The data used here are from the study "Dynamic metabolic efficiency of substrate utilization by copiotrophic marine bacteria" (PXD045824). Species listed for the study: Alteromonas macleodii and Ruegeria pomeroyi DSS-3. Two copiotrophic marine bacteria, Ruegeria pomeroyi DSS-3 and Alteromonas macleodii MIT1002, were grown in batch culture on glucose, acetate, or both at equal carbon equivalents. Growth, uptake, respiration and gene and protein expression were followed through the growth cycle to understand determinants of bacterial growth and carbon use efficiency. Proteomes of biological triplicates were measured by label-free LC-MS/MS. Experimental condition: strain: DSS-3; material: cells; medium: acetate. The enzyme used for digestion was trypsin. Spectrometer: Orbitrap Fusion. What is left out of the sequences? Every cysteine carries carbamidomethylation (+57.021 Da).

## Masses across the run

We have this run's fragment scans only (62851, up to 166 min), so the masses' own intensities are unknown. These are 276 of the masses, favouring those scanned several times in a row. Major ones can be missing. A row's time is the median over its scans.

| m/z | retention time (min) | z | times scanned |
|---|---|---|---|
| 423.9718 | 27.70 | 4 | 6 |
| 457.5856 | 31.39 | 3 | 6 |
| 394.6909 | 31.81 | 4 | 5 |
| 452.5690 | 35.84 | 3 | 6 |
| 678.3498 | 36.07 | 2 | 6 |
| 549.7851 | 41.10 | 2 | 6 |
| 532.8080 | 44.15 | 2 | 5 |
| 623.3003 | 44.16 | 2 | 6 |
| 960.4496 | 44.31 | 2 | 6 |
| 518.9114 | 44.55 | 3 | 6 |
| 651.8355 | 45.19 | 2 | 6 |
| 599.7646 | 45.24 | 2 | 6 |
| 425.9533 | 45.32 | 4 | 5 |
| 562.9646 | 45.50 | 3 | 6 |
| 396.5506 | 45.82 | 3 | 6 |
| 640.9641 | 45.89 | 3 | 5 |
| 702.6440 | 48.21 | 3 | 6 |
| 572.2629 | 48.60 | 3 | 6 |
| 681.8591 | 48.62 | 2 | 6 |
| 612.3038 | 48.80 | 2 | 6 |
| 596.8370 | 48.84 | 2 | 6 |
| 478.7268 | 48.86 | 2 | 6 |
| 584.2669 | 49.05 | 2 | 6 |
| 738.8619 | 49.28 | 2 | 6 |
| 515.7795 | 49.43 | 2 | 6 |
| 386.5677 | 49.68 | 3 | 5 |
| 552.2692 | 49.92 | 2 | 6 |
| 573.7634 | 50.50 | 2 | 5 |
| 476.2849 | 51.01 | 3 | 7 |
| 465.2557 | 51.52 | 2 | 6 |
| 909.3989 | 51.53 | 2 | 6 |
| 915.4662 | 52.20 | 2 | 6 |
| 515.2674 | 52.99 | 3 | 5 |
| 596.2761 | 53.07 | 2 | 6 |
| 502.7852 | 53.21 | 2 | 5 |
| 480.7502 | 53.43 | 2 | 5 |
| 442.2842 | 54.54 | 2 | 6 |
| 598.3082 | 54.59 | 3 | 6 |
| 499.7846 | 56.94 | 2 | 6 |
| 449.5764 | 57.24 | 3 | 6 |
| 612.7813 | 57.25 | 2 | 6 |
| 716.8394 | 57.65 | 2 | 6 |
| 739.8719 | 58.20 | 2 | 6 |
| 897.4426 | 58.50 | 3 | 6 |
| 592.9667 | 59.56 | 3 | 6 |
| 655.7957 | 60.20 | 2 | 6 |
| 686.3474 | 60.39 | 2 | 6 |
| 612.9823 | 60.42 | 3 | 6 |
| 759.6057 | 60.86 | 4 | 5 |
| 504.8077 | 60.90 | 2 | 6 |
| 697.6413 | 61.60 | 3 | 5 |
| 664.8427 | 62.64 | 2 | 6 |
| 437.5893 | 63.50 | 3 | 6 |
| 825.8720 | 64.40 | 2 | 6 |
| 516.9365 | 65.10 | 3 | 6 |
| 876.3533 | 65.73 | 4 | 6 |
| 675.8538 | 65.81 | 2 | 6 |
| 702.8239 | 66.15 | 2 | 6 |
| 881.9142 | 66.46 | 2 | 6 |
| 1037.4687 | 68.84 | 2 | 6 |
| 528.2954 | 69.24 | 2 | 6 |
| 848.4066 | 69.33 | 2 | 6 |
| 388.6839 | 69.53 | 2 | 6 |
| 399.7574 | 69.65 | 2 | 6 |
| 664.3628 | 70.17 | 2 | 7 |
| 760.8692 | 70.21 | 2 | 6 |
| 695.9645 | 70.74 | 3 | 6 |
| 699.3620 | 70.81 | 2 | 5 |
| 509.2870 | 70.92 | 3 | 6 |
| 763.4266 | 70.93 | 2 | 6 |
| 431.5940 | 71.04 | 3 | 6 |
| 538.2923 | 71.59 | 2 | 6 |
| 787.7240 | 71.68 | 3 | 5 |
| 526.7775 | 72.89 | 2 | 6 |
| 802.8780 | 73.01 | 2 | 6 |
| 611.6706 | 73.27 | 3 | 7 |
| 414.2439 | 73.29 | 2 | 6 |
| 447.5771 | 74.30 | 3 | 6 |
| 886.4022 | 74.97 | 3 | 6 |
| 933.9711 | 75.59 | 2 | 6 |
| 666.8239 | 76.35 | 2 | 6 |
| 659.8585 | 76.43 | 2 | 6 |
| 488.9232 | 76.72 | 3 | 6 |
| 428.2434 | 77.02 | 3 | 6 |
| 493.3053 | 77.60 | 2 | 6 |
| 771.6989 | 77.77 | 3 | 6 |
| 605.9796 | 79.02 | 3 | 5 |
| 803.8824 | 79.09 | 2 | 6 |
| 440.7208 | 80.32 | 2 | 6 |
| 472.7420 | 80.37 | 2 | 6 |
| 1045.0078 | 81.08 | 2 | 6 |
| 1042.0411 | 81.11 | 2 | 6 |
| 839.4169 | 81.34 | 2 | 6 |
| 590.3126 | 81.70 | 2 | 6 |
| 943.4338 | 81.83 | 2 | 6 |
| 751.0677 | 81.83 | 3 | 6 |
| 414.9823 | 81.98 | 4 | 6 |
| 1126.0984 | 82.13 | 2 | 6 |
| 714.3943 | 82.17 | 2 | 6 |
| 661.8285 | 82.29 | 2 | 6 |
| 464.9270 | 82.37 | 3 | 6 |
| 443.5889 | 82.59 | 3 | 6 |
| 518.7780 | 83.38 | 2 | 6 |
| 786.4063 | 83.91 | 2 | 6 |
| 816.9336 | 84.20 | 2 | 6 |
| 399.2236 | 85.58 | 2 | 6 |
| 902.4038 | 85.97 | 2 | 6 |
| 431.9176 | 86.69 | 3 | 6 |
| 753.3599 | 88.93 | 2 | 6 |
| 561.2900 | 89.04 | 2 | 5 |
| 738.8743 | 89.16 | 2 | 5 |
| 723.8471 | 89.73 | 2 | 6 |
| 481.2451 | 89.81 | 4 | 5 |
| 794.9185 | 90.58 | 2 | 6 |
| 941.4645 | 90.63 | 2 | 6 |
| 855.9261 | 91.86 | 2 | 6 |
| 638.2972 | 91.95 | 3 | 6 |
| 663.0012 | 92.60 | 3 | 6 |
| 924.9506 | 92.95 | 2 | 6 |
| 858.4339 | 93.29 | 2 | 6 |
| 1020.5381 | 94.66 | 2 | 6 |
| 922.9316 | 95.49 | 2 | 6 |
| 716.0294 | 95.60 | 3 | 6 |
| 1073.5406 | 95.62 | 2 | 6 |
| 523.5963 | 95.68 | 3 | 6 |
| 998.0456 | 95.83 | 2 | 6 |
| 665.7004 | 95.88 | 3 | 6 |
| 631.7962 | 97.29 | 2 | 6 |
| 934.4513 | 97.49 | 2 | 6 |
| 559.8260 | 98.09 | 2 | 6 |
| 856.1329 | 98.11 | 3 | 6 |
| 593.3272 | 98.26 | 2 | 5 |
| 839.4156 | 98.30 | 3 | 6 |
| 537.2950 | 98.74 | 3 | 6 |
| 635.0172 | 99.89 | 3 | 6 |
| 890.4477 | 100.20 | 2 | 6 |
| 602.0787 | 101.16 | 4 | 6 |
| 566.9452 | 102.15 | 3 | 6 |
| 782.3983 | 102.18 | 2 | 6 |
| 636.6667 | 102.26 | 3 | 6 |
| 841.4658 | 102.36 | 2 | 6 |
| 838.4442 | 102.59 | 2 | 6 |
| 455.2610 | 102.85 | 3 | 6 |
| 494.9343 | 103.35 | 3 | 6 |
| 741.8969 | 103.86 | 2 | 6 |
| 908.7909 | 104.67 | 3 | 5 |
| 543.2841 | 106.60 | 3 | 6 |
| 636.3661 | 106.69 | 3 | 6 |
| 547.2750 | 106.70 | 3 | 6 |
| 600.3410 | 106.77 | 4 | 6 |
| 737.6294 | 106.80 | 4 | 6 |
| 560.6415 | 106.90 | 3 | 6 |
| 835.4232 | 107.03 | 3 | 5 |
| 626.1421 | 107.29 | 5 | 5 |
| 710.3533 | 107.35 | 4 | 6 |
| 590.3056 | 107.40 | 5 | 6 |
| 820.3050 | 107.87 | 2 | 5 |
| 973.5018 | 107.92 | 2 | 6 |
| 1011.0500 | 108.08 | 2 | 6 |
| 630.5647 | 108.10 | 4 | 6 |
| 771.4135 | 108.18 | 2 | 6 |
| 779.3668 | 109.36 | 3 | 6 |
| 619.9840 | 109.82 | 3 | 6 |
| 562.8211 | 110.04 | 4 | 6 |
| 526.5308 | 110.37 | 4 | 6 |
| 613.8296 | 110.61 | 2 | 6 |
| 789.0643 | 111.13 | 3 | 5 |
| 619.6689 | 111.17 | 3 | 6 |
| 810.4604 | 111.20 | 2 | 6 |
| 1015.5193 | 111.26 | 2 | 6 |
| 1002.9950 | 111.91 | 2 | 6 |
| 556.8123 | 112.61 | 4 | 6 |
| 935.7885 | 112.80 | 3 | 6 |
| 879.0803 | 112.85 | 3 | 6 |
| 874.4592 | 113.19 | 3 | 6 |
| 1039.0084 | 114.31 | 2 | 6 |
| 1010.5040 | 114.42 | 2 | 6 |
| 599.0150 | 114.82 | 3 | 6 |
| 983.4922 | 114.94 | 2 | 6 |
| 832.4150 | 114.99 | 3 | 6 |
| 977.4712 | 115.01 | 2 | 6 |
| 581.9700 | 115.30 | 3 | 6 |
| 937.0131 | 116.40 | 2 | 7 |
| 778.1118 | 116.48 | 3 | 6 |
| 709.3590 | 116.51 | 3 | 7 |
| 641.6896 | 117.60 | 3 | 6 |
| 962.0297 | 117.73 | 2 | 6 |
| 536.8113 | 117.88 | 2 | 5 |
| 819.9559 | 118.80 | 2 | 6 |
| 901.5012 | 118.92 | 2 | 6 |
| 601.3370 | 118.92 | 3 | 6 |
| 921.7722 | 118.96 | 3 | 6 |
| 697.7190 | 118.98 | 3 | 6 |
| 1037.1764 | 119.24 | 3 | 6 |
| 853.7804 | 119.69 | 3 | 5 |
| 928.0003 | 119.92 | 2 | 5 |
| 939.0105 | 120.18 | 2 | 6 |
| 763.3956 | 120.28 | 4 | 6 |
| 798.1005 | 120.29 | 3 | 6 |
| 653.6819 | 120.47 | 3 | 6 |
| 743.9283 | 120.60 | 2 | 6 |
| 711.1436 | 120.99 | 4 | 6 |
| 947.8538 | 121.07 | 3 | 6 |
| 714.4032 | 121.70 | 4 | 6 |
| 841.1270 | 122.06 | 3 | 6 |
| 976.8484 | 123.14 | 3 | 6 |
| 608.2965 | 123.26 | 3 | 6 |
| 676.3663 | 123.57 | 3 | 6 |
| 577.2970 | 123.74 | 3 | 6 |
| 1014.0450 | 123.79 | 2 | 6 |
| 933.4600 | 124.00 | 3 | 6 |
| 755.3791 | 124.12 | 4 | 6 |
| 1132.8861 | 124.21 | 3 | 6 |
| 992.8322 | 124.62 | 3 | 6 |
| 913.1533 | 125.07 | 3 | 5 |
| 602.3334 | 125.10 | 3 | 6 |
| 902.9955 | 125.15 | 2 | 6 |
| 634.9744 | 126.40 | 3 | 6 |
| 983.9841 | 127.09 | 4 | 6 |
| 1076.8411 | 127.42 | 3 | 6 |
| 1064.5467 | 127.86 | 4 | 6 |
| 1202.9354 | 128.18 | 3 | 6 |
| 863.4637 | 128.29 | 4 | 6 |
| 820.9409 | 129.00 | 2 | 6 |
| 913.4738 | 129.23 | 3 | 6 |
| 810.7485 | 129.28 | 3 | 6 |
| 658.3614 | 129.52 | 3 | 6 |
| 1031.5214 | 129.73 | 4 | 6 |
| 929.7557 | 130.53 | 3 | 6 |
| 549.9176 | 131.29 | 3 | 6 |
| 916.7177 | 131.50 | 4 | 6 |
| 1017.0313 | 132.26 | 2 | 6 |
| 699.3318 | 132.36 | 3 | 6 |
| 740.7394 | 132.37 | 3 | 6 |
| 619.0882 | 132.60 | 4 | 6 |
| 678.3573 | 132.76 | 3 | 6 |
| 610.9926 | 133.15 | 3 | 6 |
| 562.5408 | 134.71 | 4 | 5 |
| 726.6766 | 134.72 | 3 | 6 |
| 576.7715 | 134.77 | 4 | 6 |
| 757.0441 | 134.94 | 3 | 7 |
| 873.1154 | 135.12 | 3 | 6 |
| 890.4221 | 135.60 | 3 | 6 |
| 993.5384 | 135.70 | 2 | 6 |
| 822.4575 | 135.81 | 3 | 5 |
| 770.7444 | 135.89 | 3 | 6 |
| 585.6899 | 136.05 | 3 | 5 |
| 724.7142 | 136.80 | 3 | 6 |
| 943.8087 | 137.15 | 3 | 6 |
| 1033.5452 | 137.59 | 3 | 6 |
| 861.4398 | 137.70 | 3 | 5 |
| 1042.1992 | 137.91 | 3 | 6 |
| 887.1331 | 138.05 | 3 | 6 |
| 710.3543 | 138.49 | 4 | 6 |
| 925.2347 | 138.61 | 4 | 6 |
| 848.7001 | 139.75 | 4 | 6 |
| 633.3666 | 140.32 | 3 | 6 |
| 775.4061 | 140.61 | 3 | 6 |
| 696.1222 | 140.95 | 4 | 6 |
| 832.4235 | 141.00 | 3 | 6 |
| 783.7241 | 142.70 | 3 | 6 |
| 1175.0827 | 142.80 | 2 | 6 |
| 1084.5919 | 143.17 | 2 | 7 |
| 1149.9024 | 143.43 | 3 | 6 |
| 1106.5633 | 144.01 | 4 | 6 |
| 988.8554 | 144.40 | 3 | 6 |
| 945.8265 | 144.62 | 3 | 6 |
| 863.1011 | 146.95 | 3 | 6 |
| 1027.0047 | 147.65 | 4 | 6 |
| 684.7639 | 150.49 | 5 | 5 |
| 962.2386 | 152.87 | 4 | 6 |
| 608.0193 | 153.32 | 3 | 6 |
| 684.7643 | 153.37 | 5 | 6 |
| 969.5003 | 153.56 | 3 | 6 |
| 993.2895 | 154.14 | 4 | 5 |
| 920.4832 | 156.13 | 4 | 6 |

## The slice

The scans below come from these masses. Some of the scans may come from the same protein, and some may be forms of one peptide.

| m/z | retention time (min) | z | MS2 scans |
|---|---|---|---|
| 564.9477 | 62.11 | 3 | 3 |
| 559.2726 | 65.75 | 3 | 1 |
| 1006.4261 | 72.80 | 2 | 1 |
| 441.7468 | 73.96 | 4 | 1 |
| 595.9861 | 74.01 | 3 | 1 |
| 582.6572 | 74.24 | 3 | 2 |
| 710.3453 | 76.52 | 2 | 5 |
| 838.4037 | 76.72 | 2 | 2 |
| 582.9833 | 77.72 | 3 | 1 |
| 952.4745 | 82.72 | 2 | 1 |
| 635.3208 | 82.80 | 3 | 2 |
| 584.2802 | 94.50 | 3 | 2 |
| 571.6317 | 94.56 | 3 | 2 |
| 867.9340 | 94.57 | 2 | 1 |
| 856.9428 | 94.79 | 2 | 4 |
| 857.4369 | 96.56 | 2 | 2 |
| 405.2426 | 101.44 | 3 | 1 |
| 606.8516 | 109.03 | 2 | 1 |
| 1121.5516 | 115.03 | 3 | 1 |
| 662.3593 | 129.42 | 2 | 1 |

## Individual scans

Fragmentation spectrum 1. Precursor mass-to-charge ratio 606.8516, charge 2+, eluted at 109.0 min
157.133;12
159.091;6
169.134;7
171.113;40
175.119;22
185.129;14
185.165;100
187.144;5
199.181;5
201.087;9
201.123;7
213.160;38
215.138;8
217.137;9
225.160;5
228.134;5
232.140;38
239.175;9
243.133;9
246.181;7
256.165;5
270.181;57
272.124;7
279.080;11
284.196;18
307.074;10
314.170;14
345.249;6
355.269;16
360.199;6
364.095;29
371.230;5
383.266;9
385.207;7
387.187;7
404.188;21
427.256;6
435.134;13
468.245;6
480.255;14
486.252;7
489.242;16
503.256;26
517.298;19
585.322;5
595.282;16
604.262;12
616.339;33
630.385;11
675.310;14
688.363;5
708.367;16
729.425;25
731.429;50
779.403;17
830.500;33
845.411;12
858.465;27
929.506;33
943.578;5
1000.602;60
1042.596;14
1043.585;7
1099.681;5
Annotated peaks: 175.119 is y1 +R | 232.140 is y2 +G | 404.188 is y4 +GD | 503.256 is y5 +V | 616.339 is y6 +L | 729.425 is y7 +L | 858.465 is y8 +E | 929.506 is y9 +A | 1042.596 is y10 +L | 171.113 is b2 +VA | 284.196 is b3 +L | 256.165 is int(ALA) | 272.124 is int(VGD) | 314.170 is int(LAE) | 385.207 is int(ALAE) | 427.256 is int(LAEL)
Hits: {"VALAELLVGDGR": "99%"}
Further peaks fit a co-eluting peptide: LVGLVTLGDVVK (2+), giving 213.160 is b2 | 246.181 is y2 | 270.181 is b3 | 345.249 is y3 | 383.266 is b4 | 517.298 is y5 | 630.385 is y6 | 731.429 is y7 | 830.500 is y8 | 943.578 is y9 | 1000.602 is y10

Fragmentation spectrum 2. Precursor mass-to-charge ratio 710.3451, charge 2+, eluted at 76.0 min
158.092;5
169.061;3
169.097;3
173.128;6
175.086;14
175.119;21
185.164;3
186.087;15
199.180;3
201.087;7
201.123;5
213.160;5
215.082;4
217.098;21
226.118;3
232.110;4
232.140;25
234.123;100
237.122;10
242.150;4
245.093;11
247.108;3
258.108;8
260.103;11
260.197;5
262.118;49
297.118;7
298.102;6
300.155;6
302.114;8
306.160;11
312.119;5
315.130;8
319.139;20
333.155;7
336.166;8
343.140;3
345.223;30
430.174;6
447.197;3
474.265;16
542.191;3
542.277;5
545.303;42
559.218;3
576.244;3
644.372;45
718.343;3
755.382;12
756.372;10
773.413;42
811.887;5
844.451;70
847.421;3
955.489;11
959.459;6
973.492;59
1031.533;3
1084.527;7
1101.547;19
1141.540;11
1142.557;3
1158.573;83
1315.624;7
Annotated peaks: 175.119 is y1 +R | 232.140 is y2 +G | 345.223 is y3 +I | 474.265 is y4 +E | 545.303 is y5 +A | 644.372 is y6 +V | 773.413 is y7 +E | 844.451 is y8 +A | 973.492 is y9 +E | 1101.547 is y10 +Q | 1158.573 is y11 +G | 262.118 is b2 +NF | 319.139 is b3 +G | 447.197 is b4 +Q | 576.244 is b5 +E | 158.092 is y1-NH3 | 955.489 is y9-H2O | 1084.527 is y10-NH3 | 542.277 is y10-H2O++ | 1141.540 is y11-NH3 | 245.093 is b2-NH3 | 302.114 is b3-NH3 | 430.174 is b4-NH3 | 559.218 is b5-NH3 | 234.123 is a2 | 186.087 is int(GQ) | 201.087 is int(EA) | 258.108 is int(QE) | 297.118 is int(GQE-H2O) | 300.155 is int(AEV) | 315.130 is int(GQE) | 333.155 is int(FGQ)
Hits: {"NFGQEAEVAEIGR": "99%"}

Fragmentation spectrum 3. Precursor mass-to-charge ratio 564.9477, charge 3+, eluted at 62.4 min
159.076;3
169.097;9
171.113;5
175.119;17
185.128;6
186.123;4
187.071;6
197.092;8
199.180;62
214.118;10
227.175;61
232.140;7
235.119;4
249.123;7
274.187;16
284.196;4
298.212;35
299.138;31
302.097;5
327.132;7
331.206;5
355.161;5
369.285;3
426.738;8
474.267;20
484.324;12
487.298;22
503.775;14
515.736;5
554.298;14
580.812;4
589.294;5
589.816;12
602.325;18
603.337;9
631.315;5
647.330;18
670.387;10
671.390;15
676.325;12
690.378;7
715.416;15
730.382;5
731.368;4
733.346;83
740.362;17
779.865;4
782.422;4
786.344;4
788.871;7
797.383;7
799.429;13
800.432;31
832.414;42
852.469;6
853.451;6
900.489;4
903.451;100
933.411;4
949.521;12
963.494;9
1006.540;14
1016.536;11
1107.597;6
Annotated peaks: 175.119 is y1 +R | 232.140 is y2 +G | 331.206 is y3 +V | 487.298 is y5 +GV | 602.325 is y6 +D | 715.416 is y7 +L | 852.469 is y8 +H | 426.738 is y8++ | 949.521 is y9 +P | 1006.540 is y10 +G | 503.775 is y10++ | 1107.597 is y11 +T | 554.298 is y11++ | 589.816 is y12++ +A | 647.330 is y13++ +D | 740.362 is y15++ +GE | 797.383 is y16++ +N | 214.118 is b2 +VN | 580.812 is y12-H2O++ | 788.871 is y16-NH3++ | 197.092 is b2-NH3 | 186.123 is a2 | 302.097 is int(GED)
Hits: {"VNGEDATGPHLDGVVGR": "99%"}

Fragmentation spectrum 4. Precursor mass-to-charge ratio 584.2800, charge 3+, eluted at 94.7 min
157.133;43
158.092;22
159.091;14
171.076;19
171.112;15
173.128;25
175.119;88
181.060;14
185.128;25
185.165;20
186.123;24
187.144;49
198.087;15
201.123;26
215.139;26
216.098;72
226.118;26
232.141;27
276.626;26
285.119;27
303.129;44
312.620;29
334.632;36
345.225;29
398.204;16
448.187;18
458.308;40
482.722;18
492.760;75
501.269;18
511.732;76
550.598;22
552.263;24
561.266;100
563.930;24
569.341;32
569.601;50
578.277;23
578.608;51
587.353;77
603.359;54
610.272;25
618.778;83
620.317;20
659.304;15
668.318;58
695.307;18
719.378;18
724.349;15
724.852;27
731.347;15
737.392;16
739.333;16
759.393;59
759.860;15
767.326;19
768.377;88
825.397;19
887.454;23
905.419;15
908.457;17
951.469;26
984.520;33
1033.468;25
Annotated peaks: 175.119 is y1 +R | 232.141 is y2 +G | 345.225 is y3 +L | 458.308 is y4 +L | 587.353 is y5 +E | 759.393 is y7 +GD | 887.454 is y8 +Q | 984.520 is y9 +P | 492.760 is y9++ | 618.778 is y11++ +D[Cation:Ca]V | 668.318 is y12++ +V | 724.852 is y13++ +I | 768.377 is y14++ +S | 825.397 is y15++ +N | 550.598 is y15+++ | 216.098 is b2 +TN | 303.129 is b3 +S | 767.326 is b7 | 158.092 is y1-NH3 | 569.341 is y5-H2O | 610.272 is y11-NH3++ | 659.304 is y12-H2O++ | 759.860 is y14-NH3++ | 198.087 is b2-H2O | 285.119 is b3-H2O | 398.204 is b4-H2O | 739.333 is a7 | 578.277 is p-H2O+++ | 578.608 is p-NH3+++ | 171.112 is int(LG) | 173.128 is int(SI-CO) | 201.123 is int(SI) | 226.118 is int(PQ)
Hits: {"TNSIVDVPQGDELLGR and a calcium ion in place of two protons (+37.947 Da), position not fixed by the fragments": "90%"}

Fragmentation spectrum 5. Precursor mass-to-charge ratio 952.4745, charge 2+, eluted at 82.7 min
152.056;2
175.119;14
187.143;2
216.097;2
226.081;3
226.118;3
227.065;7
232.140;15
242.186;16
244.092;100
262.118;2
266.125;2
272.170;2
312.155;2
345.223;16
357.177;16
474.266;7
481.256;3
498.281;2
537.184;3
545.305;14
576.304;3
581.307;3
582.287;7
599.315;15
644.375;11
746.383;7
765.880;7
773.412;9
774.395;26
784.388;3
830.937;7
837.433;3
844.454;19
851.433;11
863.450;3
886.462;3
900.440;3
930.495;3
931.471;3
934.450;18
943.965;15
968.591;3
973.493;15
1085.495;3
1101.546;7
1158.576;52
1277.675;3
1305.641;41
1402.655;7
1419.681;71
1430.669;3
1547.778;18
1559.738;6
Against scan 2, this peptide measures about 484.26 Da heavier. Recurring here: scan 2's y4, y5, y6, y7, y8, y9, y10 and y11. Shifted by that mass: scan 2's b2 to 746.383 (b6 here), b4 to 931.471 (b8 here).
Annotated peaks: 175.119 is y1 +R | 232.140 is y2 +G | 345.223 is y3 +I | 474.266 is y4 +E | 545.305 is y5 +A | 644.375 is y6 +V | 773.412 is y7 +E | 844.454 is y8 +A | 973.493 is y9 +E | 1101.546 is y10 +Q | 1158.576 is y11 +G | 1305.641 is y12 +F | 1419.681 is y13 +N | 1547.778 is y14 +K | 774.395 is y14++ | 830.937 is y15++ +I | 244.092 is b2 +DQ | 357.177 is b3 +I | 599.315 is b5 +KN | 746.383 is b6 +F | 931.471 is b8 +GQ | 1559.738 is b14 | 1402.655 is y13-NH3 | 765.880 is y14-NH3++ | 886.462 is y16-NH3++ | 226.081 is b2-H2O | 227.065 is b2-NH3 | 581.307 is b5-H2O | 582.287 is b5-NH3 | 216.097 is a2 | 943.965 is p-NH3++ | 242.186 is int(IK) | 262.118 is int(NF)
Hits: {"DQIKNFGQEAEVAEIGR": "99%"}

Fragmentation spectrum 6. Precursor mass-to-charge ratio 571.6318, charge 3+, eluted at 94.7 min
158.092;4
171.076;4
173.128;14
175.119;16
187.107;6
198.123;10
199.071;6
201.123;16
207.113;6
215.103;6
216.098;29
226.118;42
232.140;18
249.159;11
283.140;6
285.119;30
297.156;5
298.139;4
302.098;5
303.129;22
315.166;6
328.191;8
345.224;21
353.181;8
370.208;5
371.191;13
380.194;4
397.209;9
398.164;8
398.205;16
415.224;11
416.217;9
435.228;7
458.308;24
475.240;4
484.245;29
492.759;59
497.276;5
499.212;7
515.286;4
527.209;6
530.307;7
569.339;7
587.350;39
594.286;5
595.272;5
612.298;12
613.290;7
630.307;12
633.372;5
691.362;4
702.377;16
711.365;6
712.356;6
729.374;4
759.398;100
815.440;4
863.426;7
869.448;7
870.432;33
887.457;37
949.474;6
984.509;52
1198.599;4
Against scan 4, the neutral mass is about 37.94 Da lighter. Shared peaks include scan 4's y2, y3, y4, y5, y7, y8, y9 and y9++. Shifted by that mass: that scan's b7 to 729.374.
Annotated peaks: 175.119 is y1 +R | 232.140 is y2 +G | 345.224 is y3 +L | 458.308 is y4 +L | 587.350 is y5 +E | 702.377 is y6 +D | 759.398 is y7 +G | 887.457 is y8 +Q | 984.509 is y9 +P | 492.759 is y9++ | 1198.599 is y11 +DV | 216.098 is b2 +TN | 303.129 is b3 +S | 416.217 is b4 +I | 515.286 is b5 +V | 630.307 is b6 +D | 729.374 is b7 +V | 158.092 is y1-NH3 | 569.339 is y5-H2O | 869.448 is y8-H2O | 870.432 is y8-NH3 | 435.228 is y8-H2O++ | 484.245 is y9-NH3++ | 199.071 is b2-NH3 | 285.119 is b3-H2O | 398.205 is b4-H2O | 497.276 is b5-H2O | 612.298 is b6-H2O | 711.365 is b7-H2O | 712.356 is b7-NH3 | 173.128 is int(SI-CO) | 187.107 is int(VD-CO) | 198.123 is int(PQ-CO) | 201.123 is int(SI) | 215.103 is int(VD) | 226.118 is int(PQ) | 283.140 is int(PQG) | 297.156 is int(NSI-H2O) | 302.098 is int(GDE) | 315.166 is int(NSI) | 398.164 is int(PQGD) | 527.209 is int(PQGDE)
Hits: {"TNSIVDVPQGDELLGR": "99%"}

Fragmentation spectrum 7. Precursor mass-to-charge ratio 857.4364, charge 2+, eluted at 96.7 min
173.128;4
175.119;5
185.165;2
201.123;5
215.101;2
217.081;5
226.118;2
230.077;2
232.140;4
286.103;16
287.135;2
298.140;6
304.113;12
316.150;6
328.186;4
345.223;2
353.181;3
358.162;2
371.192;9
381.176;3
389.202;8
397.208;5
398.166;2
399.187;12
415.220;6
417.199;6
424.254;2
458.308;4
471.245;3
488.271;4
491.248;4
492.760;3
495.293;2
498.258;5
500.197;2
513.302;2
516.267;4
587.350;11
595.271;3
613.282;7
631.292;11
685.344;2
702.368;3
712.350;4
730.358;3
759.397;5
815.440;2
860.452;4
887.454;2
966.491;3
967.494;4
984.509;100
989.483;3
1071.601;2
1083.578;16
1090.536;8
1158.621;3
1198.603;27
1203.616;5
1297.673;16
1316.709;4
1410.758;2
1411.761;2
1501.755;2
Compared with scan 6, the neutral mass is about 0.98 Da heavier. The peaks in common include scan 6's y3, y4, y5, y7, y8, y9, y9++ and y11. Moved by the same mass: scan 6's b2 to 217.081, b3 to 304.113, b4 to 417.199, b5 to 516.267, b6 to 631.292.
Annotated peaks: 175.119 is y1 +R | 232.140 is y2 +G | 345.223 is y3 +L | 458.308 is y4 +L | 587.350 is y5 +E | 759.397 is y7 +GD | 887.454 is y8 +Q | 984.509 is y9 +P | 492.760 is y9++ | 1083.578 is y10 +V | 1198.603 is y11 +D | 1297.673 is y12 +V | 1410.758 is y13 +I | 217.081 is b2 +TN[Deamidated] | 304.113 is b3 +S | 417.199 is b4 +I | 516.267 is b5 +V | 631.292 is b6 +D | 730.358 is b7 +V | 685.344 is y6-NH3 | 966.491 is y9-H2O | 286.103 is b3-H2O | 399.187 is b4-H2O | 498.258 is b5-H2O | 613.282 is b6-H2O | 712.350 is b7-H2O | 389.202 is a4 | 488.271 is a5 | 702.368 is a7 | 173.128 is int(SI-CO) | 201.123 is int(SI) | 215.101 is int(VD) | 226.118 is int(PQ) | 298.140 is int(N[Deamidated]SI-H2O) | 316.150 is int(N[Deamidated]SI) | 328.186 is int(IVD) | 358.162 is int(DEL) | 398.166 is int(PQGD) | 415.220 is int(N[Deamidated]SIV) | 471.245 is int(DELL) | 1411.761 is y13 13C
Hits: {"TN[Deamidated]SIVDVPQGDELLGR": "98%"}

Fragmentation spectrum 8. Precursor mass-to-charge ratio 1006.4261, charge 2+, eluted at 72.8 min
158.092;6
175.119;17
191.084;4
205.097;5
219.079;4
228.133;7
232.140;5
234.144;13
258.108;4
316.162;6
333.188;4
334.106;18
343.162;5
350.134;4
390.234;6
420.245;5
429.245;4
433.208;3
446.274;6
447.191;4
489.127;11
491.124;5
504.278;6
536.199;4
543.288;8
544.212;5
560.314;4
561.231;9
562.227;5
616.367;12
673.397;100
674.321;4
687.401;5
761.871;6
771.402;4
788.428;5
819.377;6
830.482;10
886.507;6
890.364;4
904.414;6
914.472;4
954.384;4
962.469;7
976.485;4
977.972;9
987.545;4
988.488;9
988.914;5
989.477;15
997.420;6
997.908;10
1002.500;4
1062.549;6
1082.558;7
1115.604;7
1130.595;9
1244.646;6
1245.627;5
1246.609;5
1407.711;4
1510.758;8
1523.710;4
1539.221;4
Annotated peaks: none made
Hits: no confident match

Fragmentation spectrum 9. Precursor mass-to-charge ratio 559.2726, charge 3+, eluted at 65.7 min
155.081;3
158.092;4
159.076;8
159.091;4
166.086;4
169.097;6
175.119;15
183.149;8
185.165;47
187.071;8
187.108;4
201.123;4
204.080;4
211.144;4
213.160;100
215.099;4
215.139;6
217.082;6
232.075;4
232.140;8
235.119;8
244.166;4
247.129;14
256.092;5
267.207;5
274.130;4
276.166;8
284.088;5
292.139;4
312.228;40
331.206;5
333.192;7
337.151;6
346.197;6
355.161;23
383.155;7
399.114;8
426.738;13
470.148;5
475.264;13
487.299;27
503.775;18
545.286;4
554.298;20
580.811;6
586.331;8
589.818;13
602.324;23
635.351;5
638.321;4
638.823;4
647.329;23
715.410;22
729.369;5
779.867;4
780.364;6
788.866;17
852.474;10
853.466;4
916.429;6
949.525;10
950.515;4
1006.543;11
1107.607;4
Compared with scan 3, this peptide measures about 17.03 Da lighter. The peaks in common include that scan's y8, y8++, y9, y10, y10++, y11++, y12++ and y13++. Shifted by that mass, divided by the ion's charge: that scan's y16++ to 788.866.
Annotated peaks: 175.119 is y1 +R | 232.140 is y2 +G | 331.206 is y3 +V | 487.299 is y5 +GV | 602.324 is y6 +D | 715.410 is y7 +L | 852.474 is y8 +H | 426.738 is y8++ | 949.525 is y9 +P | 475.264 is y9++ | 1006.543 is y10 +G | 503.775 is y10++ | 554.298 is y11++ +T | 589.818 is y12++ +A | 647.329 is y13++ +D | 788.866 is y16++ +N[Ammonia-loss]GE | 383.155 is b4 | 158.092 is y1-NH3 | 580.811 is y12-H2O++ | 638.321 is y13-H2O++ | 638.823 is y13-NH3++ | 779.867 is y16-H2O++ | 780.364 is y16-NH3++ | 169.097 is a2 | 355.161 is a4 | 155.081 is int(GP) | 159.076 is int(TG) | 187.071 is int(GE) | 235.119 is int(PH) | 284.088 is int(N[Ammonia-loss]GE) | 292.139 is int(GPH) | 399.114 is int(N[Ammonia-loss]GED)
Hits: {"VN[Ammonia-loss]GEDATGPHLDGVVGR": "70%"}

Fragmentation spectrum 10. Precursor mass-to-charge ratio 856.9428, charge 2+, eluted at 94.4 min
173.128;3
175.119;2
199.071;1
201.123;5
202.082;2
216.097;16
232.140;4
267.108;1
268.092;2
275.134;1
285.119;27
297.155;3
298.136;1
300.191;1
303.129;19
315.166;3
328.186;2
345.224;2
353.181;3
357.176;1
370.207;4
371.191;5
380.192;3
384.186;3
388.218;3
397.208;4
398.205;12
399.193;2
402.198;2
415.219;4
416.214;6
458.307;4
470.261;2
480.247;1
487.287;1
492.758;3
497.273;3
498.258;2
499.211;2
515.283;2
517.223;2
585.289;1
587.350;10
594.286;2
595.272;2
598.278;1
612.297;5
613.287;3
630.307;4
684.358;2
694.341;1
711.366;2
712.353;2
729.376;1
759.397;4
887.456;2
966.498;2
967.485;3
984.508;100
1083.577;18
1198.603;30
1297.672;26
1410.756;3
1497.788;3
Same neutral mass as scan 6, in a different charge state and at about the same time. The peaks in common include scan 6's y3, y4, y5, y7, y8, y9, y9++ and y11.
Annotated peaks: 175.119 is y1 +R | 232.140 is y2 +G | 345.224 is y3 +L | 458.307 is y4 +L | 587.350 is y5 +E | 759.397 is y7 +GD | 887.456 is y8 +Q | 984.508 is y9 +P | 492.758 is y9++ | 1083.577 is y10 +V | 1198.603 is y11 +D | 1297.672 is y12 +V | 1410.756 is y13 +I | 1497.788 is y14 +S | 216.097 is b2 +TN | 303.129 is b3 +S | 416.214 is b4 +I | 515.283 is b5 +V | 630.307 is b6 +D | 729.376 is b7 +V | 966.498 is y9-H2O | 967.485 is y9-NH3 | 199.071 is b2-NH3 | 285.119 is b3-H2O | 398.205 is b4-H2O | 497.273 is b5-H2O | 498.258 is b5-NH3 | 612.297 is b6-H2O | 613.287 is b6-NH3 | 711.366 is b7-H2O | 712.353 is b7-NH3 | 275.134 is a3 | 388.218 is a4 | 487.287 is a5 | 173.128 is int(SI-CO) | 201.123 is int(SI) | 202.082 is int(NS) | 297.155 is int(NSI-H2O) | 300.191 is int(SIV) | 315.166 is int(NSI) | 328.186 is int(IVD) | 415.219 is int(SIVD)
Hits: {"TNSIVDVPQGDELLGR": "99%"}

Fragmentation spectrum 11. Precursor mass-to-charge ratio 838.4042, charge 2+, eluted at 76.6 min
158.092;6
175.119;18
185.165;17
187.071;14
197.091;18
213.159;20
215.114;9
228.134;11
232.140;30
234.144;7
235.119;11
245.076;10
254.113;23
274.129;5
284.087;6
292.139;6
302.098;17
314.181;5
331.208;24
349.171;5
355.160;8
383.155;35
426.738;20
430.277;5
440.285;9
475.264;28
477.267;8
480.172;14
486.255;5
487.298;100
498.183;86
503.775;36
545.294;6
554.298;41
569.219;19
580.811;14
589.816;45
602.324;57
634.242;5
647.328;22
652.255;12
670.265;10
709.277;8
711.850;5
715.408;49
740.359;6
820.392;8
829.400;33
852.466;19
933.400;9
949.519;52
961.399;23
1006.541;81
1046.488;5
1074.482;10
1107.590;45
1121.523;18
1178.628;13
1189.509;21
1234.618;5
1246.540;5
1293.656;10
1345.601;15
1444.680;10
Against scan 3, this peptide measures about 17.03 Da lighter. Shared peaks include scan 3's y9, y10, y10++, y11, y11++, y12++, y13++ and y15++. Shifted by that mass: scan 3's b2 to 197.091.
Annotated peaks: 175.119 is y1 +R | 232.140 is y2 +G | 331.208 is y3 +V | 430.277 is y4 +V | 487.298 is y5 +G | 602.324 is y6 +D | 715.408 is y7 +L | 852.466 is y8 +H | 426.738 is y8++ | 949.519 is y9 +P | 475.264 is y9++ | 1006.541 is y10 +G | 503.775 is y10++ | 1107.590 is y11 +T | 554.298 is y11++ | 1178.628 is y12 +A | 589.816 is y12++ | 1293.656 is y13 +D | 647.328 is y13++ | 711.850 is y14++ +E | 740.359 is y15++ +G | 197.091 is b2 +VN[Ammonia-loss] | 254.113 is b3 +G | 383.155 is b4 +E | 498.183 is b5 +D | 569.219 is b6 +A | 670.265 is b7 +T | 961.399 is b10 +GPH | 1074.482 is b11 +L | 1189.509 is b12 +D | 1246.540 is b13 +G | 1345.601 is b14 +V | 1444.680 is b15 +V | 158.092 is y1-NH3 | 215.114 is y2-NH3 | 314.181 is y3-NH3 | 545.294 is y11-H2O++ | 580.811 is y12-H2O++ | 480.172 is b5-H2O | 652.255 is b7-H2O | 709.277 is b8-H2O | 355.160 is a4 | 933.400 is a10 | 1046.488 is a11 | 829.400 is p-H2O++ | 187.071 is int(GE) | 235.119 is int(PH) | 245.076 is int(ED) | 284.087 is int(N[Ammonia-loss]GE) | 292.139 is int(GPH) | 302.098 is int(GED)
Hits: {"VN[Ammonia-loss]GEDATGPHLDGVVGR": "75%"}

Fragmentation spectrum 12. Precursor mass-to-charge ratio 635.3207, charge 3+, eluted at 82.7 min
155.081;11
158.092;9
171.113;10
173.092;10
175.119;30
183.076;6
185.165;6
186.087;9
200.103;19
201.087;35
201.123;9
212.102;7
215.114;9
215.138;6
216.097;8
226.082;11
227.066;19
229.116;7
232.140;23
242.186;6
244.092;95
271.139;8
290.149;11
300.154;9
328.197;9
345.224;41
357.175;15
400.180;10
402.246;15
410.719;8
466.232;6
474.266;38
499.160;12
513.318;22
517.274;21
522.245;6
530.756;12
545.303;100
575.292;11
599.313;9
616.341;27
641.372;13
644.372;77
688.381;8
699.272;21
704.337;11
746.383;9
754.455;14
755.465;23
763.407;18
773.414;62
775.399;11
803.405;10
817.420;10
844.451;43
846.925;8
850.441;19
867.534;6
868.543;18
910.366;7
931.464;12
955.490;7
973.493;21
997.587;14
The same neutral mass as scan 5, in a different charge state and at about the same time. Shared peaks include scan 5's y2, y3, y4, y5, y6, y7, y8 and y9.
Annotated peaks: 175.119 is y1 +R | 232.140 is y2 +G | 345.224 is y3 +I | 474.266 is y4 +E | 545.303 is y5 +A | 644.372 is y6 +V | 773.414 is y7 +E | 844.451 is y8 +A | 973.493 is y9 +E | 244.092 is b2 +DQ | 357.175 is b3 +I | 599.313 is b5 +KN | 746.383 is b6 +F | 803.405 is b7 +G | 931.464 is b8 +Q | 466.232 is b8++ | 530.756 is b9++ +E | 158.092 is y1-NH3 | 215.114 is y2-NH3 | 328.197 is y3-NH3 | 955.490 is y9-H2O | 226.082 is b2-H2O | 227.066 is b2-NH3 | 522.245 is b9-NH3++ | 216.097 is a2 | 171.113 is int(VA) | 173.092 is int(EA-CO) | 183.076 is int(EA-H2O) | 186.087 is int(GQ) | 201.087 is int(EA) | 229.116 is int(EV) | 242.186 is int(IK) | 300.154 is int(AEV)
Hits: {"DQIKNFGQEAEVAEIGR": "99%"}
Further peaks fit a co-eluting peptide: SIHDMDPNM[Oxidation]SFVDLNR (3+), giving 201.123 is b2 | 402.246 is y3 | 517.274 is y4 | 616.341 is y5 | 699.272 is b6 | 763.407 is y6 | 850.441 is y7 | 910.366 is b8

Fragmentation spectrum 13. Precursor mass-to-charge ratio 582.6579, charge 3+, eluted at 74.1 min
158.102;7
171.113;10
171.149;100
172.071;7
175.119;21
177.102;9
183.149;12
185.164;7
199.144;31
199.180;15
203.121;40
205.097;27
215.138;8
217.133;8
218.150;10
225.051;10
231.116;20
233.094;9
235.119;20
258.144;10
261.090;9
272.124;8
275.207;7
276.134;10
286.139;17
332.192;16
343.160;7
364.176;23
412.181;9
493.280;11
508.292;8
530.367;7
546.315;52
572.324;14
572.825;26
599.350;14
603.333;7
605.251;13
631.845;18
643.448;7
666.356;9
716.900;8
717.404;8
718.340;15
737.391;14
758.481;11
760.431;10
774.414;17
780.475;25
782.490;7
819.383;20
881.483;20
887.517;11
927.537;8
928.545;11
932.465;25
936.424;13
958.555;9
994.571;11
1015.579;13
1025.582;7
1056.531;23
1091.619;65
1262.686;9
Annotated peaks: 218.150 is y2 +AK | 332.192 is y3 +N | 599.350 is y6 +GPI | 881.483 is y9 +D[Dehydrated]GK | 994.571 is y10 +I | 1091.619 is y11 +P | 546.315 is y11++ | 603.333 is y12++ +N | 1262.686 is y13 +G | 631.845 is y13++ | 716.900 is y15++ +GL | 774.414 is y16++ +D | 199.144 is b2 +VV | 171.149 is a2 | 272.124 is int(VDG) | 286.139 is int(DGL) | 343.160 is int(DGLG) | 493.280 is int(PID[Dehydrated]GK) | 717.404 is y15++ 13C
Hits: {"VVDGLGNPID[Dehydrated]GKGPINAK": "85%"}

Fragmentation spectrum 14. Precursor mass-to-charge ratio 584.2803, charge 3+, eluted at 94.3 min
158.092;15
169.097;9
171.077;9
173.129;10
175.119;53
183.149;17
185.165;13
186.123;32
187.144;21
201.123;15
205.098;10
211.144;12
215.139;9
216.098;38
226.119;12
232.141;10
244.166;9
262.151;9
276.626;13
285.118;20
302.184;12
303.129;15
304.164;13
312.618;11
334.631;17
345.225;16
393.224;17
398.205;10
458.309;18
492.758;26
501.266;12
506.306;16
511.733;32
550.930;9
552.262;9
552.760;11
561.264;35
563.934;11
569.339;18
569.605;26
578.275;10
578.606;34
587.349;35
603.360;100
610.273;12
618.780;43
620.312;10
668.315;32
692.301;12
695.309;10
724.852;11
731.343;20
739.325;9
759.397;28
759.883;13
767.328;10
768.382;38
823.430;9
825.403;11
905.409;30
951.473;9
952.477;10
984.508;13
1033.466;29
The same precursor as scan 4 and at about the same time. Recurring here: that scan's y5, y7, y9, y9++, y11++, y12++, y13++ and y15++.
Annotated peaks: 175.119 is y1 +R | 232.141 is y2 +G | 345.225 is y3 +L | 458.309 is y4 +L | 587.349 is y5 +E | 759.397 is y7 +GD | 984.508 is y9 +PQ | 492.758 is y9++ | 618.780 is y11++ +D[Cation:Ca]V | 668.315 is y12++ +V | 724.852 is y13++ +I | 825.403 is y15++ +NS | 216.098 is b2 +TN | 303.129 is b3 +S | 767.328 is b7 | 158.092 is y1-NH3 | 569.339 is y5-H2O | 610.273 is y11-NH3++ | 285.118 is b3-H2O | 398.205 is b4-H2O | 739.325 is a7 | 578.275 is p-H2O+++ | 578.606 is p-NH3+++ | 173.129 is int(SI-CO) | 201.123 is int(SI) | 226.119 is int(PQ)
Hits: {"TNSIVDVPQGDELLGR, carrying a calcium ion in place of two protons (+37.947 Da) at an undetermined site": "90%"}

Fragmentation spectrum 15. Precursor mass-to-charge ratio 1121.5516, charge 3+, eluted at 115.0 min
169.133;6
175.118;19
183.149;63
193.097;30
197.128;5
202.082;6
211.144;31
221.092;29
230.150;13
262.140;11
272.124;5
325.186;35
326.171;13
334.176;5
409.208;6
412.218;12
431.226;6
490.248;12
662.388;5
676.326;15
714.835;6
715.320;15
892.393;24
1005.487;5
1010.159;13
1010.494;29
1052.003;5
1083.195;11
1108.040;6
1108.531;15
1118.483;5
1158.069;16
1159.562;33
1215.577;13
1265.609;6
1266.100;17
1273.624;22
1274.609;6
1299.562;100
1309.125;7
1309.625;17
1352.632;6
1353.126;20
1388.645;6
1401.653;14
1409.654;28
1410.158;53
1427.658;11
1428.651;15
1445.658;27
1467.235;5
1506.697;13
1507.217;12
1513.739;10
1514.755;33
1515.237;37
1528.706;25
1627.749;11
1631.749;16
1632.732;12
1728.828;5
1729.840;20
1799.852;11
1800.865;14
Annotated peaks: 175.118 is y1 +R | 715.320 is y5 | 1299.562 is y11 | 1427.658 is y12 +K | 1528.706 is y13 +T | 1627.749 is y14 +V | 1728.828 is y15 +T | 1799.852 is y16 +A | 1108.531 is y20++ | 1158.069 is y21++ +V | 1215.577 is y22++ +D | 1266.100 is y23++ +T | 1309.625 is y24++ +S | 1353.126 is y25++ +S | 1410.158 is y26++ +N | 1515.237 is y28++ +PI | 221.092 is b2 +GY | 334.176 is b3 +I | 431.226 is b4 +P | 1409.654 is y12-H2O | 1401.653 is y26-NH3++ | 1506.697 is y28-NH3++ | 193.097 is a2 | 183.149 is int(IP-CO) | 202.082 is int(NS) | 211.144 is int(IP) | 230.150 is int(TK) | 325.186 is int(PIN) | 412.218 is int(PINS) | 1428.651 is y12 13C | 1800.865 is y16 13C
Hits: {"GYIPINSSTDVN[Deamidated]STLATVTKPNQSASFMMMR": "85%"}

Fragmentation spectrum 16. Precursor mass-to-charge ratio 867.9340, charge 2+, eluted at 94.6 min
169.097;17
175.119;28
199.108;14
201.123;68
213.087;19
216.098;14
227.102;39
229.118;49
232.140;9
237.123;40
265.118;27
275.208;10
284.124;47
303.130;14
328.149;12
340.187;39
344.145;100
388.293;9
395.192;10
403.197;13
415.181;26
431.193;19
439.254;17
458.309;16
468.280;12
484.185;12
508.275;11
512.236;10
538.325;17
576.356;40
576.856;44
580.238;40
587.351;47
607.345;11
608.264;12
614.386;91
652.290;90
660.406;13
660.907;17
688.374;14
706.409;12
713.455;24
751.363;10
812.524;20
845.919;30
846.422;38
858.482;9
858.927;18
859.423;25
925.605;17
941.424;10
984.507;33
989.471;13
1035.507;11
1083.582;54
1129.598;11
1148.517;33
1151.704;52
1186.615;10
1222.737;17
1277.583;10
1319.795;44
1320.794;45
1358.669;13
Relative to scan 6, the neutral mass is about 21.98 Da heavier. The peaks in common include scan 6's b2, b3, y1, y2, y4, y5 and y9. Moved by the same mass: that scan's b6 to 652.290, b7 to 751.363.
Annotated peaks: 175.119 is y1 +R | 232.140 is y2 +G | 458.309 is y4 +LL | 587.351 is y5 +E | 984.507 is y9 | 1083.582 is y10 +V | 216.098 is b2 +TN | 303.130 is b3 +S | 652.290 is b6 +IVD[Cation:Na] | 751.363 is b7 +V | 1148.517 is b11 | 858.927 is p-H2O++ | 859.423 is p-NH3++ | 415.181 is int(GDEL)
Hits: {"TNSIVDVPQGDELLGR + a sodium ion in place of a proton (+21.982 Da) (site open)": "90%"}

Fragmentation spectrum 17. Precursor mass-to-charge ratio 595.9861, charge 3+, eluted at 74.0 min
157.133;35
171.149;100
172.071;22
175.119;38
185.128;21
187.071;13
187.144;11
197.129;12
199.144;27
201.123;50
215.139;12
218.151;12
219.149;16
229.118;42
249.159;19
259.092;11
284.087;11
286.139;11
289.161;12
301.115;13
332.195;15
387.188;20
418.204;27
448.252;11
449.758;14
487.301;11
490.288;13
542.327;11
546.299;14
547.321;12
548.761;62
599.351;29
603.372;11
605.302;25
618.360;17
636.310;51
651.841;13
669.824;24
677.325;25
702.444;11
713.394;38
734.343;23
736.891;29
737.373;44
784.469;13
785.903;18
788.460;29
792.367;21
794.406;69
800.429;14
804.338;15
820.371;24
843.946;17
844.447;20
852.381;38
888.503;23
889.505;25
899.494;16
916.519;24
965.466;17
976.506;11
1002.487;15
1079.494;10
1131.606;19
Against scan 13, the neutral mass is about 39.98 Da heavier. The peaks in common include that scan's b2, y2, y3 and y6. Shifted by that mass, divided by the ion's charge: scan 13's y11 to 1131.606, y13++ to 651.841, y15++ to 736.891, y16++ to 794.406.
Annotated peaks: 218.151 is y2 +AK | 332.195 is y3 +N | 542.327 is y5 +PI | 599.351 is y6 +G | 784.469 is y8 +GK | 1131.606 is y11 +PID[Cation:Na] | 651.841 is y13++ +GN | 736.891 is y15++ +GL | 794.406 is y16++ +D | 843.946 is y17++ +V | 199.144 is b2 +VV | 1002.487 is b10 | 201.123 is y2-NH3 | 785.903 is y16-NH3++ | 171.149 is a2 | 286.139 is int(DGL) | 844.447 is y17++ 13C
Hits: {"VVDGLGNPIDGKGPINAK plus a sodium ion in place of a proton (+21.982 Da), site not determined": "90%"}

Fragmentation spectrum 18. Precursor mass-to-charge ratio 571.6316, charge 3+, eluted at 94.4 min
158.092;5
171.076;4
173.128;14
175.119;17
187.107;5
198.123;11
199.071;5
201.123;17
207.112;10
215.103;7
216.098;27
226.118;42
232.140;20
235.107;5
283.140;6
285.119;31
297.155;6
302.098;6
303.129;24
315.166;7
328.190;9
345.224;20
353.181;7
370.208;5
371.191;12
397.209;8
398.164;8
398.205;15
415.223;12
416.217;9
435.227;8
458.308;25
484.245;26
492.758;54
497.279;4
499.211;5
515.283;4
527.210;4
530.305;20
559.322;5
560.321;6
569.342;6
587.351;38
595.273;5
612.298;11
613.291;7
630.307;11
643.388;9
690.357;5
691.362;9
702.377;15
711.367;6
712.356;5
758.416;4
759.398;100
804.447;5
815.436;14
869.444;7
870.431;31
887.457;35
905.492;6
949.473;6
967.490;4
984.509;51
The same precursor as scan 6 and at about the same time. Shared peaks include scan 6's y3, y4, y5, y6, y7, y8, y9 and y9++.
Annotated peaks: 175.119 is y1 +R | 232.140 is y2 +G | 345.224 is y3 +L | 458.308 is y4 +L | 587.351 is y5 +E | 702.377 is y6 +D | 759.398 is y7 +G | 887.457 is y8 +Q | 984.509 is y9 +P | 492.758 is y9++ | 216.098 is b2 +TN | 303.129 is b3 +S | 416.217 is b4 +I | 515.283 is b5 +V | 630.307 is b6 +D | 158.092 is y1-NH3 | 569.342 is y5-H2O | 869.444 is y8-H2O | 870.431 is y8-NH3 | 435.227 is y8-H2O++ | 967.490 is y9-NH3 | 484.245 is y9-NH3++ | 199.071 is b2-NH3 | 285.119 is b3-H2O | 398.205 is b4-H2O | 612.298 is b6-H2O | 711.367 is b7-H2O | 712.356 is b7-NH3 | 173.128 is int(SI-CO) | 187.107 is int(VD-CO) | 198.123 is int(PQ-CO) | 201.123 is int(SI) | 215.103 is int(VD) | 226.118 is int(PQ) | 283.140 is int(PQG) | 297.155 is int(NSI-H2O) | 302.098 is int(GDE) | 315.166 is int(NSI) | 398.164 is int(PQGD) | 527.210 is int(PQGDE)
Hits: {"TNSIVDVPQGDELLGR": "99%"}
Further peaks fit a co-eluting peptide: VAEGTVTEIGDLGLNAR (3+), giving 530.305 is y5 | 643.388 is y6 | 758.416 is y7 | 815.436 is y8

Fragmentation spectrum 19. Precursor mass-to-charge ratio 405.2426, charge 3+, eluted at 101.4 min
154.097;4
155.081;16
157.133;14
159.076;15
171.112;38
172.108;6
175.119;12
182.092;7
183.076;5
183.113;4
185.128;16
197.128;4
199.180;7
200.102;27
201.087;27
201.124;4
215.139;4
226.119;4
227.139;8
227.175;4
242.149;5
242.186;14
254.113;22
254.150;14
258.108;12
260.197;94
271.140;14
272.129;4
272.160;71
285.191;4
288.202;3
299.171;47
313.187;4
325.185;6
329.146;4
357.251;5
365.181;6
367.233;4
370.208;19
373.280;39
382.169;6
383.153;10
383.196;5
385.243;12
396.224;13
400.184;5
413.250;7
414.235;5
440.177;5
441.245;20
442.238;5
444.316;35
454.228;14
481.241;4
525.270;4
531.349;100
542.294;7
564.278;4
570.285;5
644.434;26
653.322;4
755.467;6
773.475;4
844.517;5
Annotated peaks: 260.197 is y2 +LK | 373.280 is y3 +I | 444.316 is y4 +A | 531.349 is y5 +S | 644.434 is y6 +I | 773.475 is y7 +E | 844.517 is y8 +A | 171.112 is b2 +GI | 299.171 is b3 +Q | 370.208 is b4 +A | 441.245 is b5 +A | 570.285 is b6 +E | 242.186 is y2-H2O | 755.467 is y7-H2O | 413.250 is a5 | 542.294 is a6 | 157.133 is int(AI-CO) | 159.076 is int(SA) | 172.108 is int(QA-CO) | 183.076 is int(AE-H2O) | 183.113 is int(IS-H2O) | 185.128 is int(AI) | 199.180 is int(IL-CO) | 200.102 is int(QA) | 201.087 is int(AE) | 201.124 is int(IS) | 227.175 is int(IL) | 242.149 is int(IQ) | 254.150 is int(ISA-H2O) | 271.140 is int(QAA) | 272.160 is int(ISA) | 313.187 is int(IQA) | 385.243 is int(ISAI) | 400.184 is int(QAAE)
Hits: {"GIQAAEISAILK": "99%"}

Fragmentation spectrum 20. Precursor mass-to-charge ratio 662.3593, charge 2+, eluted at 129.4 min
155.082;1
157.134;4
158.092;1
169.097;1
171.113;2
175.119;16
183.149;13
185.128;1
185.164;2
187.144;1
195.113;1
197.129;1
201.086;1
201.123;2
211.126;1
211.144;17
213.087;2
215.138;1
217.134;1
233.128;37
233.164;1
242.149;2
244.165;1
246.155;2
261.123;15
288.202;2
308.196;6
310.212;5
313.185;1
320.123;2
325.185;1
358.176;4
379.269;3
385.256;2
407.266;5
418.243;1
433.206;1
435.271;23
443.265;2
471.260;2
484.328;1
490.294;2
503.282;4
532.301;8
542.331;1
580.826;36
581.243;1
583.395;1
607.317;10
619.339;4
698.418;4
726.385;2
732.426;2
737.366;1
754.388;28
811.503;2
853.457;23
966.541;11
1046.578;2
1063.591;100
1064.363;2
Annotated peaks: 175.119 is y1 +R | 288.202 is y2 +L | 435.271 is y3 +F | 607.317 is y5 +GD | 754.388 is y6 +F | 853.457 is y7 +V | 966.541 is y8 +L | 1063.591 is y9 +P | 532.301 is y9++ | 580.826 is y10++ +P | 261.123 is b2 +YP | 358.176 is b3 +P | 471.260 is b4 +L | 158.092 is y1-NH3 | 418.243 is y3-NH3 | 737.366 is y6-NH3 | 233.128 is a2 | 443.265 is a4 | 183.149 is int(PL-CO) | 195.113 is int(PP) | 211.144 is int(PL) | 308.196 is int(PPL) | 310.212 is int(PLV) | 320.123 is int(FGD) | 407.266 is int(PPLV) | 433.206 is int(GDFL)
Hits: {"YPPLVFGDFLR": "99%"}

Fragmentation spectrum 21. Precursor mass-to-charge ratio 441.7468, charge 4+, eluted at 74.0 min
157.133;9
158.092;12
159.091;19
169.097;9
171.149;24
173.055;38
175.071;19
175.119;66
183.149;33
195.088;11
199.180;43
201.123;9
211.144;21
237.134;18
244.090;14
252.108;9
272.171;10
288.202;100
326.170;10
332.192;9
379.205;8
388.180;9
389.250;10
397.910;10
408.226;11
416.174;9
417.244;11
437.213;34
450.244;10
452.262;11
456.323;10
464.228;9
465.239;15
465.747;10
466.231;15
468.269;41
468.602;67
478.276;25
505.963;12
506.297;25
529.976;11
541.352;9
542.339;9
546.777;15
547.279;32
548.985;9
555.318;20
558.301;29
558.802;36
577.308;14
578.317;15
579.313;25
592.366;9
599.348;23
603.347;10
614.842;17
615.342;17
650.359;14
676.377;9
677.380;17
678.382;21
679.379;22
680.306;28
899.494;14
Relative to scan 13, this peptide measures about 18.01 Da heavier. Recurring here: scan 13's y3 and y6. Shifted by that mass, divided by the ion's charge: that scan's y9 to 899.494, y11++ to 555.318.
Annotated peaks: 332.192 is y3 +NAK | 599.348 is y6 +GPI | 899.494 is y9 +DGK | 450.244 is y9++ | 555.318 is y11++ +PI | 201.123 is y2-NH3 | 171.149 is a2
Hits: {"VVDGLGNPIDGKGPINAK": "90%"}

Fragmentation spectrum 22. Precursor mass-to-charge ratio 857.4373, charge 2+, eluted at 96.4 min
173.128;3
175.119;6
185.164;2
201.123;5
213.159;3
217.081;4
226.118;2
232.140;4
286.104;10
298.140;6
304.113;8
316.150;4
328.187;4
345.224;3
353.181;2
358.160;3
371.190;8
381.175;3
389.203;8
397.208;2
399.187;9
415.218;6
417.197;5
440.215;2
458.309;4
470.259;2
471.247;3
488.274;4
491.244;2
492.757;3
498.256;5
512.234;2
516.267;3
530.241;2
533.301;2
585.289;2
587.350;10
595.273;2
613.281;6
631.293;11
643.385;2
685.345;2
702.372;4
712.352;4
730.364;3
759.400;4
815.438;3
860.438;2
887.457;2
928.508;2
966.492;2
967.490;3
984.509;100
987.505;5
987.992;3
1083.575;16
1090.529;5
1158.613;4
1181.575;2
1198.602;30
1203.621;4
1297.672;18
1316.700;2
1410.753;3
The same precursor as scan 7 and at about the same time. Shared peaks include that scan's y7, y8, y9, y9++, y10, y11, y12 and y13.
Annotated peaks: 175.119 is y1 +R | 232.140 is y2 +G | 345.224 is y3 +L | 458.309 is y4 +L | 587.350 is y5 +E | 702.372 is y6 +D | 759.400 is y7 +G | 887.457 is y8 +Q | 984.509 is y9 +P | 492.757 is y9++ | 1083.575 is y10 +V | 1198.602 is y11 +D | 1297.672 is y12 +V | 1410.753 is y13 +I | 217.081 is b2 +TN[Deamidated] | 304.113 is b3 +S | 417.197 is b4 +I | 516.267 is b5 +V | 631.293 is b6 +D | 730.364 is b7 +V | 685.345 is y6-NH3 | 966.492 is y9-H2O | 967.490 is y9-NH3 | 1181.575 is y11-NH3 | 286.104 is b3-H2O | 399.187 is b4-H2O | 498.256 is b5-H2O | 613.281 is b6-H2O | 712.352 is b7-H2O | 389.203 is a4 | 488.274 is a5 | 173.128 is int(SI-CO) | 185.164 is int(IV-CO) | 201.123 is int(SI) | 213.159 is int(IV) | 226.118 is int(PQ) | 298.140 is int(N[Deamidated]SI-H2O) | 316.150 is int(N[Deamidated]SI) | 328.187 is int(IVD) | 358.160 is int(DEL) | 415.218 is int(N[Deamidated]SIV) | 440.215 is int(DVPQ) | 471.247 is int(DELL)
Hits: {"TN[Deamidated]SIVDVPQGDELLGR": "98%"}

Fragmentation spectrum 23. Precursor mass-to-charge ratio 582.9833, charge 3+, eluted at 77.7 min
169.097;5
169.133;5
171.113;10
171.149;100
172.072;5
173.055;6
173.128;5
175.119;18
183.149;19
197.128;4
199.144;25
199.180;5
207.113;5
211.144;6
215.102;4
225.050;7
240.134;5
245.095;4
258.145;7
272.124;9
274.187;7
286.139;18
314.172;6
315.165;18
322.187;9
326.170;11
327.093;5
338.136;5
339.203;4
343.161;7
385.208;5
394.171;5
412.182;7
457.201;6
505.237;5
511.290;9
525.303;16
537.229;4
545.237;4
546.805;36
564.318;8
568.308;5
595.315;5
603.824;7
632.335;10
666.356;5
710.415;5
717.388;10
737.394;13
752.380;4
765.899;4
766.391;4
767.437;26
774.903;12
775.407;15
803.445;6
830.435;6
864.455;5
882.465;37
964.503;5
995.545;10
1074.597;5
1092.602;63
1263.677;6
Against scan 21, the neutral mass is about 17.03 Da lighter. Shifted by that mass, divided by the ion's charge: that scan's y3 to 315.165, y9 to 882.465, y11++ to 546.805.
Annotated peaks: 315.165 is y3 +N[Ammonia-loss]AK | 525.303 is y5 +PI | 710.415 is y7 +KG | 767.437 is y8 +G | 882.465 is y9 +D | 995.545 is y10 +I | 1092.602 is y11 +P | 546.805 is y11++ | 603.824 is y12++ +N | 1263.677 is y13 +G | 632.335 is y13++ | 717.388 is y15++ +GL | 774.903 is y16++ +D | 199.144 is b2 +VV | 314.172 is b3 +D | 864.455 is y9-H2O | 1074.597 is y11-H2O | 595.315 is y12-NH3++ | 765.899 is y16-H2O++ | 766.391 is y16-NH3++ | 171.149 is a2 | 171.113 is int(GL) | 172.072 is int(GN) | 173.055 is int(DG) | 183.149 is int(PI-CO) | 211.144 is int(PI) | 215.102 is int(VD) | 272.124 is int(VDG) | 286.139 is int(DGL) | 326.170 is int(PID) | 343.161 is int(DGLG) | 385.208 is int(VDGL) | 568.308 is int(PIDGKG) | 775.407 is y16++ 13C
Hits: {"VVDGLGNPIDGKGPIN[Ammonia-loss]AK": "70%"}

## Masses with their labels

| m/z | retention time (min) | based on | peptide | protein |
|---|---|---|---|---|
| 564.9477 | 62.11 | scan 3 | VNGEDATGPHLDGVVGR | cycM |
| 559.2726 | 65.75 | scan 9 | VN[Ammonia-loss]GEDATGPHLDGVVGR (uncertain) | cycM, if the peptide is right |
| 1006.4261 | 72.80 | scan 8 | not assigned | - |
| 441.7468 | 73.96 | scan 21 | VVDGLGNPIDGKGPINAK | atpA |
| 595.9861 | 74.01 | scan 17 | VVDGLGNPIDGKGPINAK + a sodium ion in place of a proton (+21.982 Da) (site open) | atpA |
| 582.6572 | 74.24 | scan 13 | VVDGLGNPID[Dehydrated]GKGPINAK | atpA |
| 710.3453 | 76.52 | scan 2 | NFGQEAEVAEIGR | atpA |
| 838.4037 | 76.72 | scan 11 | VN[Ammonia-loss]GEDATGPHLDGVVGR (uncertain) | cycM, if the peptide is right |
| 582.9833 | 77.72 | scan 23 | VVDGLGNPIDGKGPIN[Ammonia-loss]AK (uncertain) | atpA, if the peptide is right |
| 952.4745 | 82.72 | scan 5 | DQIKNFGQEAEVAEIGR | atpA |
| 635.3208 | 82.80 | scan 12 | DQIKNFGQEAEVAEIGR | atpA |
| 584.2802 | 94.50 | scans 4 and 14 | TNSIVDVPQGDELLGR + a calcium ion in place of two protons (+37.947 Da) (site open) | atpA |
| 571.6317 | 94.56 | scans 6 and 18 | TNSIVDVPQGDELLGR | atpA |
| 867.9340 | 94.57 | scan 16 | TNSIVDVPQGDELLGR plus a sodium ion in place of a proton (+21.982 Da), site not determined | atpA |
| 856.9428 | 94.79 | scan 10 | TNSIVDVPQGDELLGR | atpA |
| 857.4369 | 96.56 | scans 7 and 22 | TN[Deamidated]SIVDVPQGDELLGR | atpA |
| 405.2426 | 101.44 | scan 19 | GIQAAEISAILK | atpA |
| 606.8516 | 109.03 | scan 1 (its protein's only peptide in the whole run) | VALAELLVGDGR | fur (rests on one peptide) |
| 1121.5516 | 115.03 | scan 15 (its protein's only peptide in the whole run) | GYIPINSSTDVN[Deamidated]STLATVTKPNQSASFMMMR | 2-oxoglutarate-dependent ethylene/succinate-forming enzyme (Q5LQ27) (rests on one peptide) |
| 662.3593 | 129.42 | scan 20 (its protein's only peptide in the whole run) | YPPLVFGDFLR | 2-oxoglutarate-dependent ethylene/succinate-forming enzyme (Q5LQ27) (rests on one peptide) |

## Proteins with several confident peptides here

- Scans 2, 4, 5, 6, 7, 10, 12, 13, 14, 16, 17, 18, 19, 21 and 22: 5 peptides of ATP synthase subunit alpha (atpA, Q5LNN9). These scans cover residues 2-30 and 91-124 of its 512 residues. Scan 23 may belong here too.
- Scans 15 and 20: 2 peptides of 2-oxoglutarate-dependent ethylene/succinate-forming enzyme (SPO2669, Q5LQ27). These scans cover residues 75-105 and 287-297 of its 317 residues.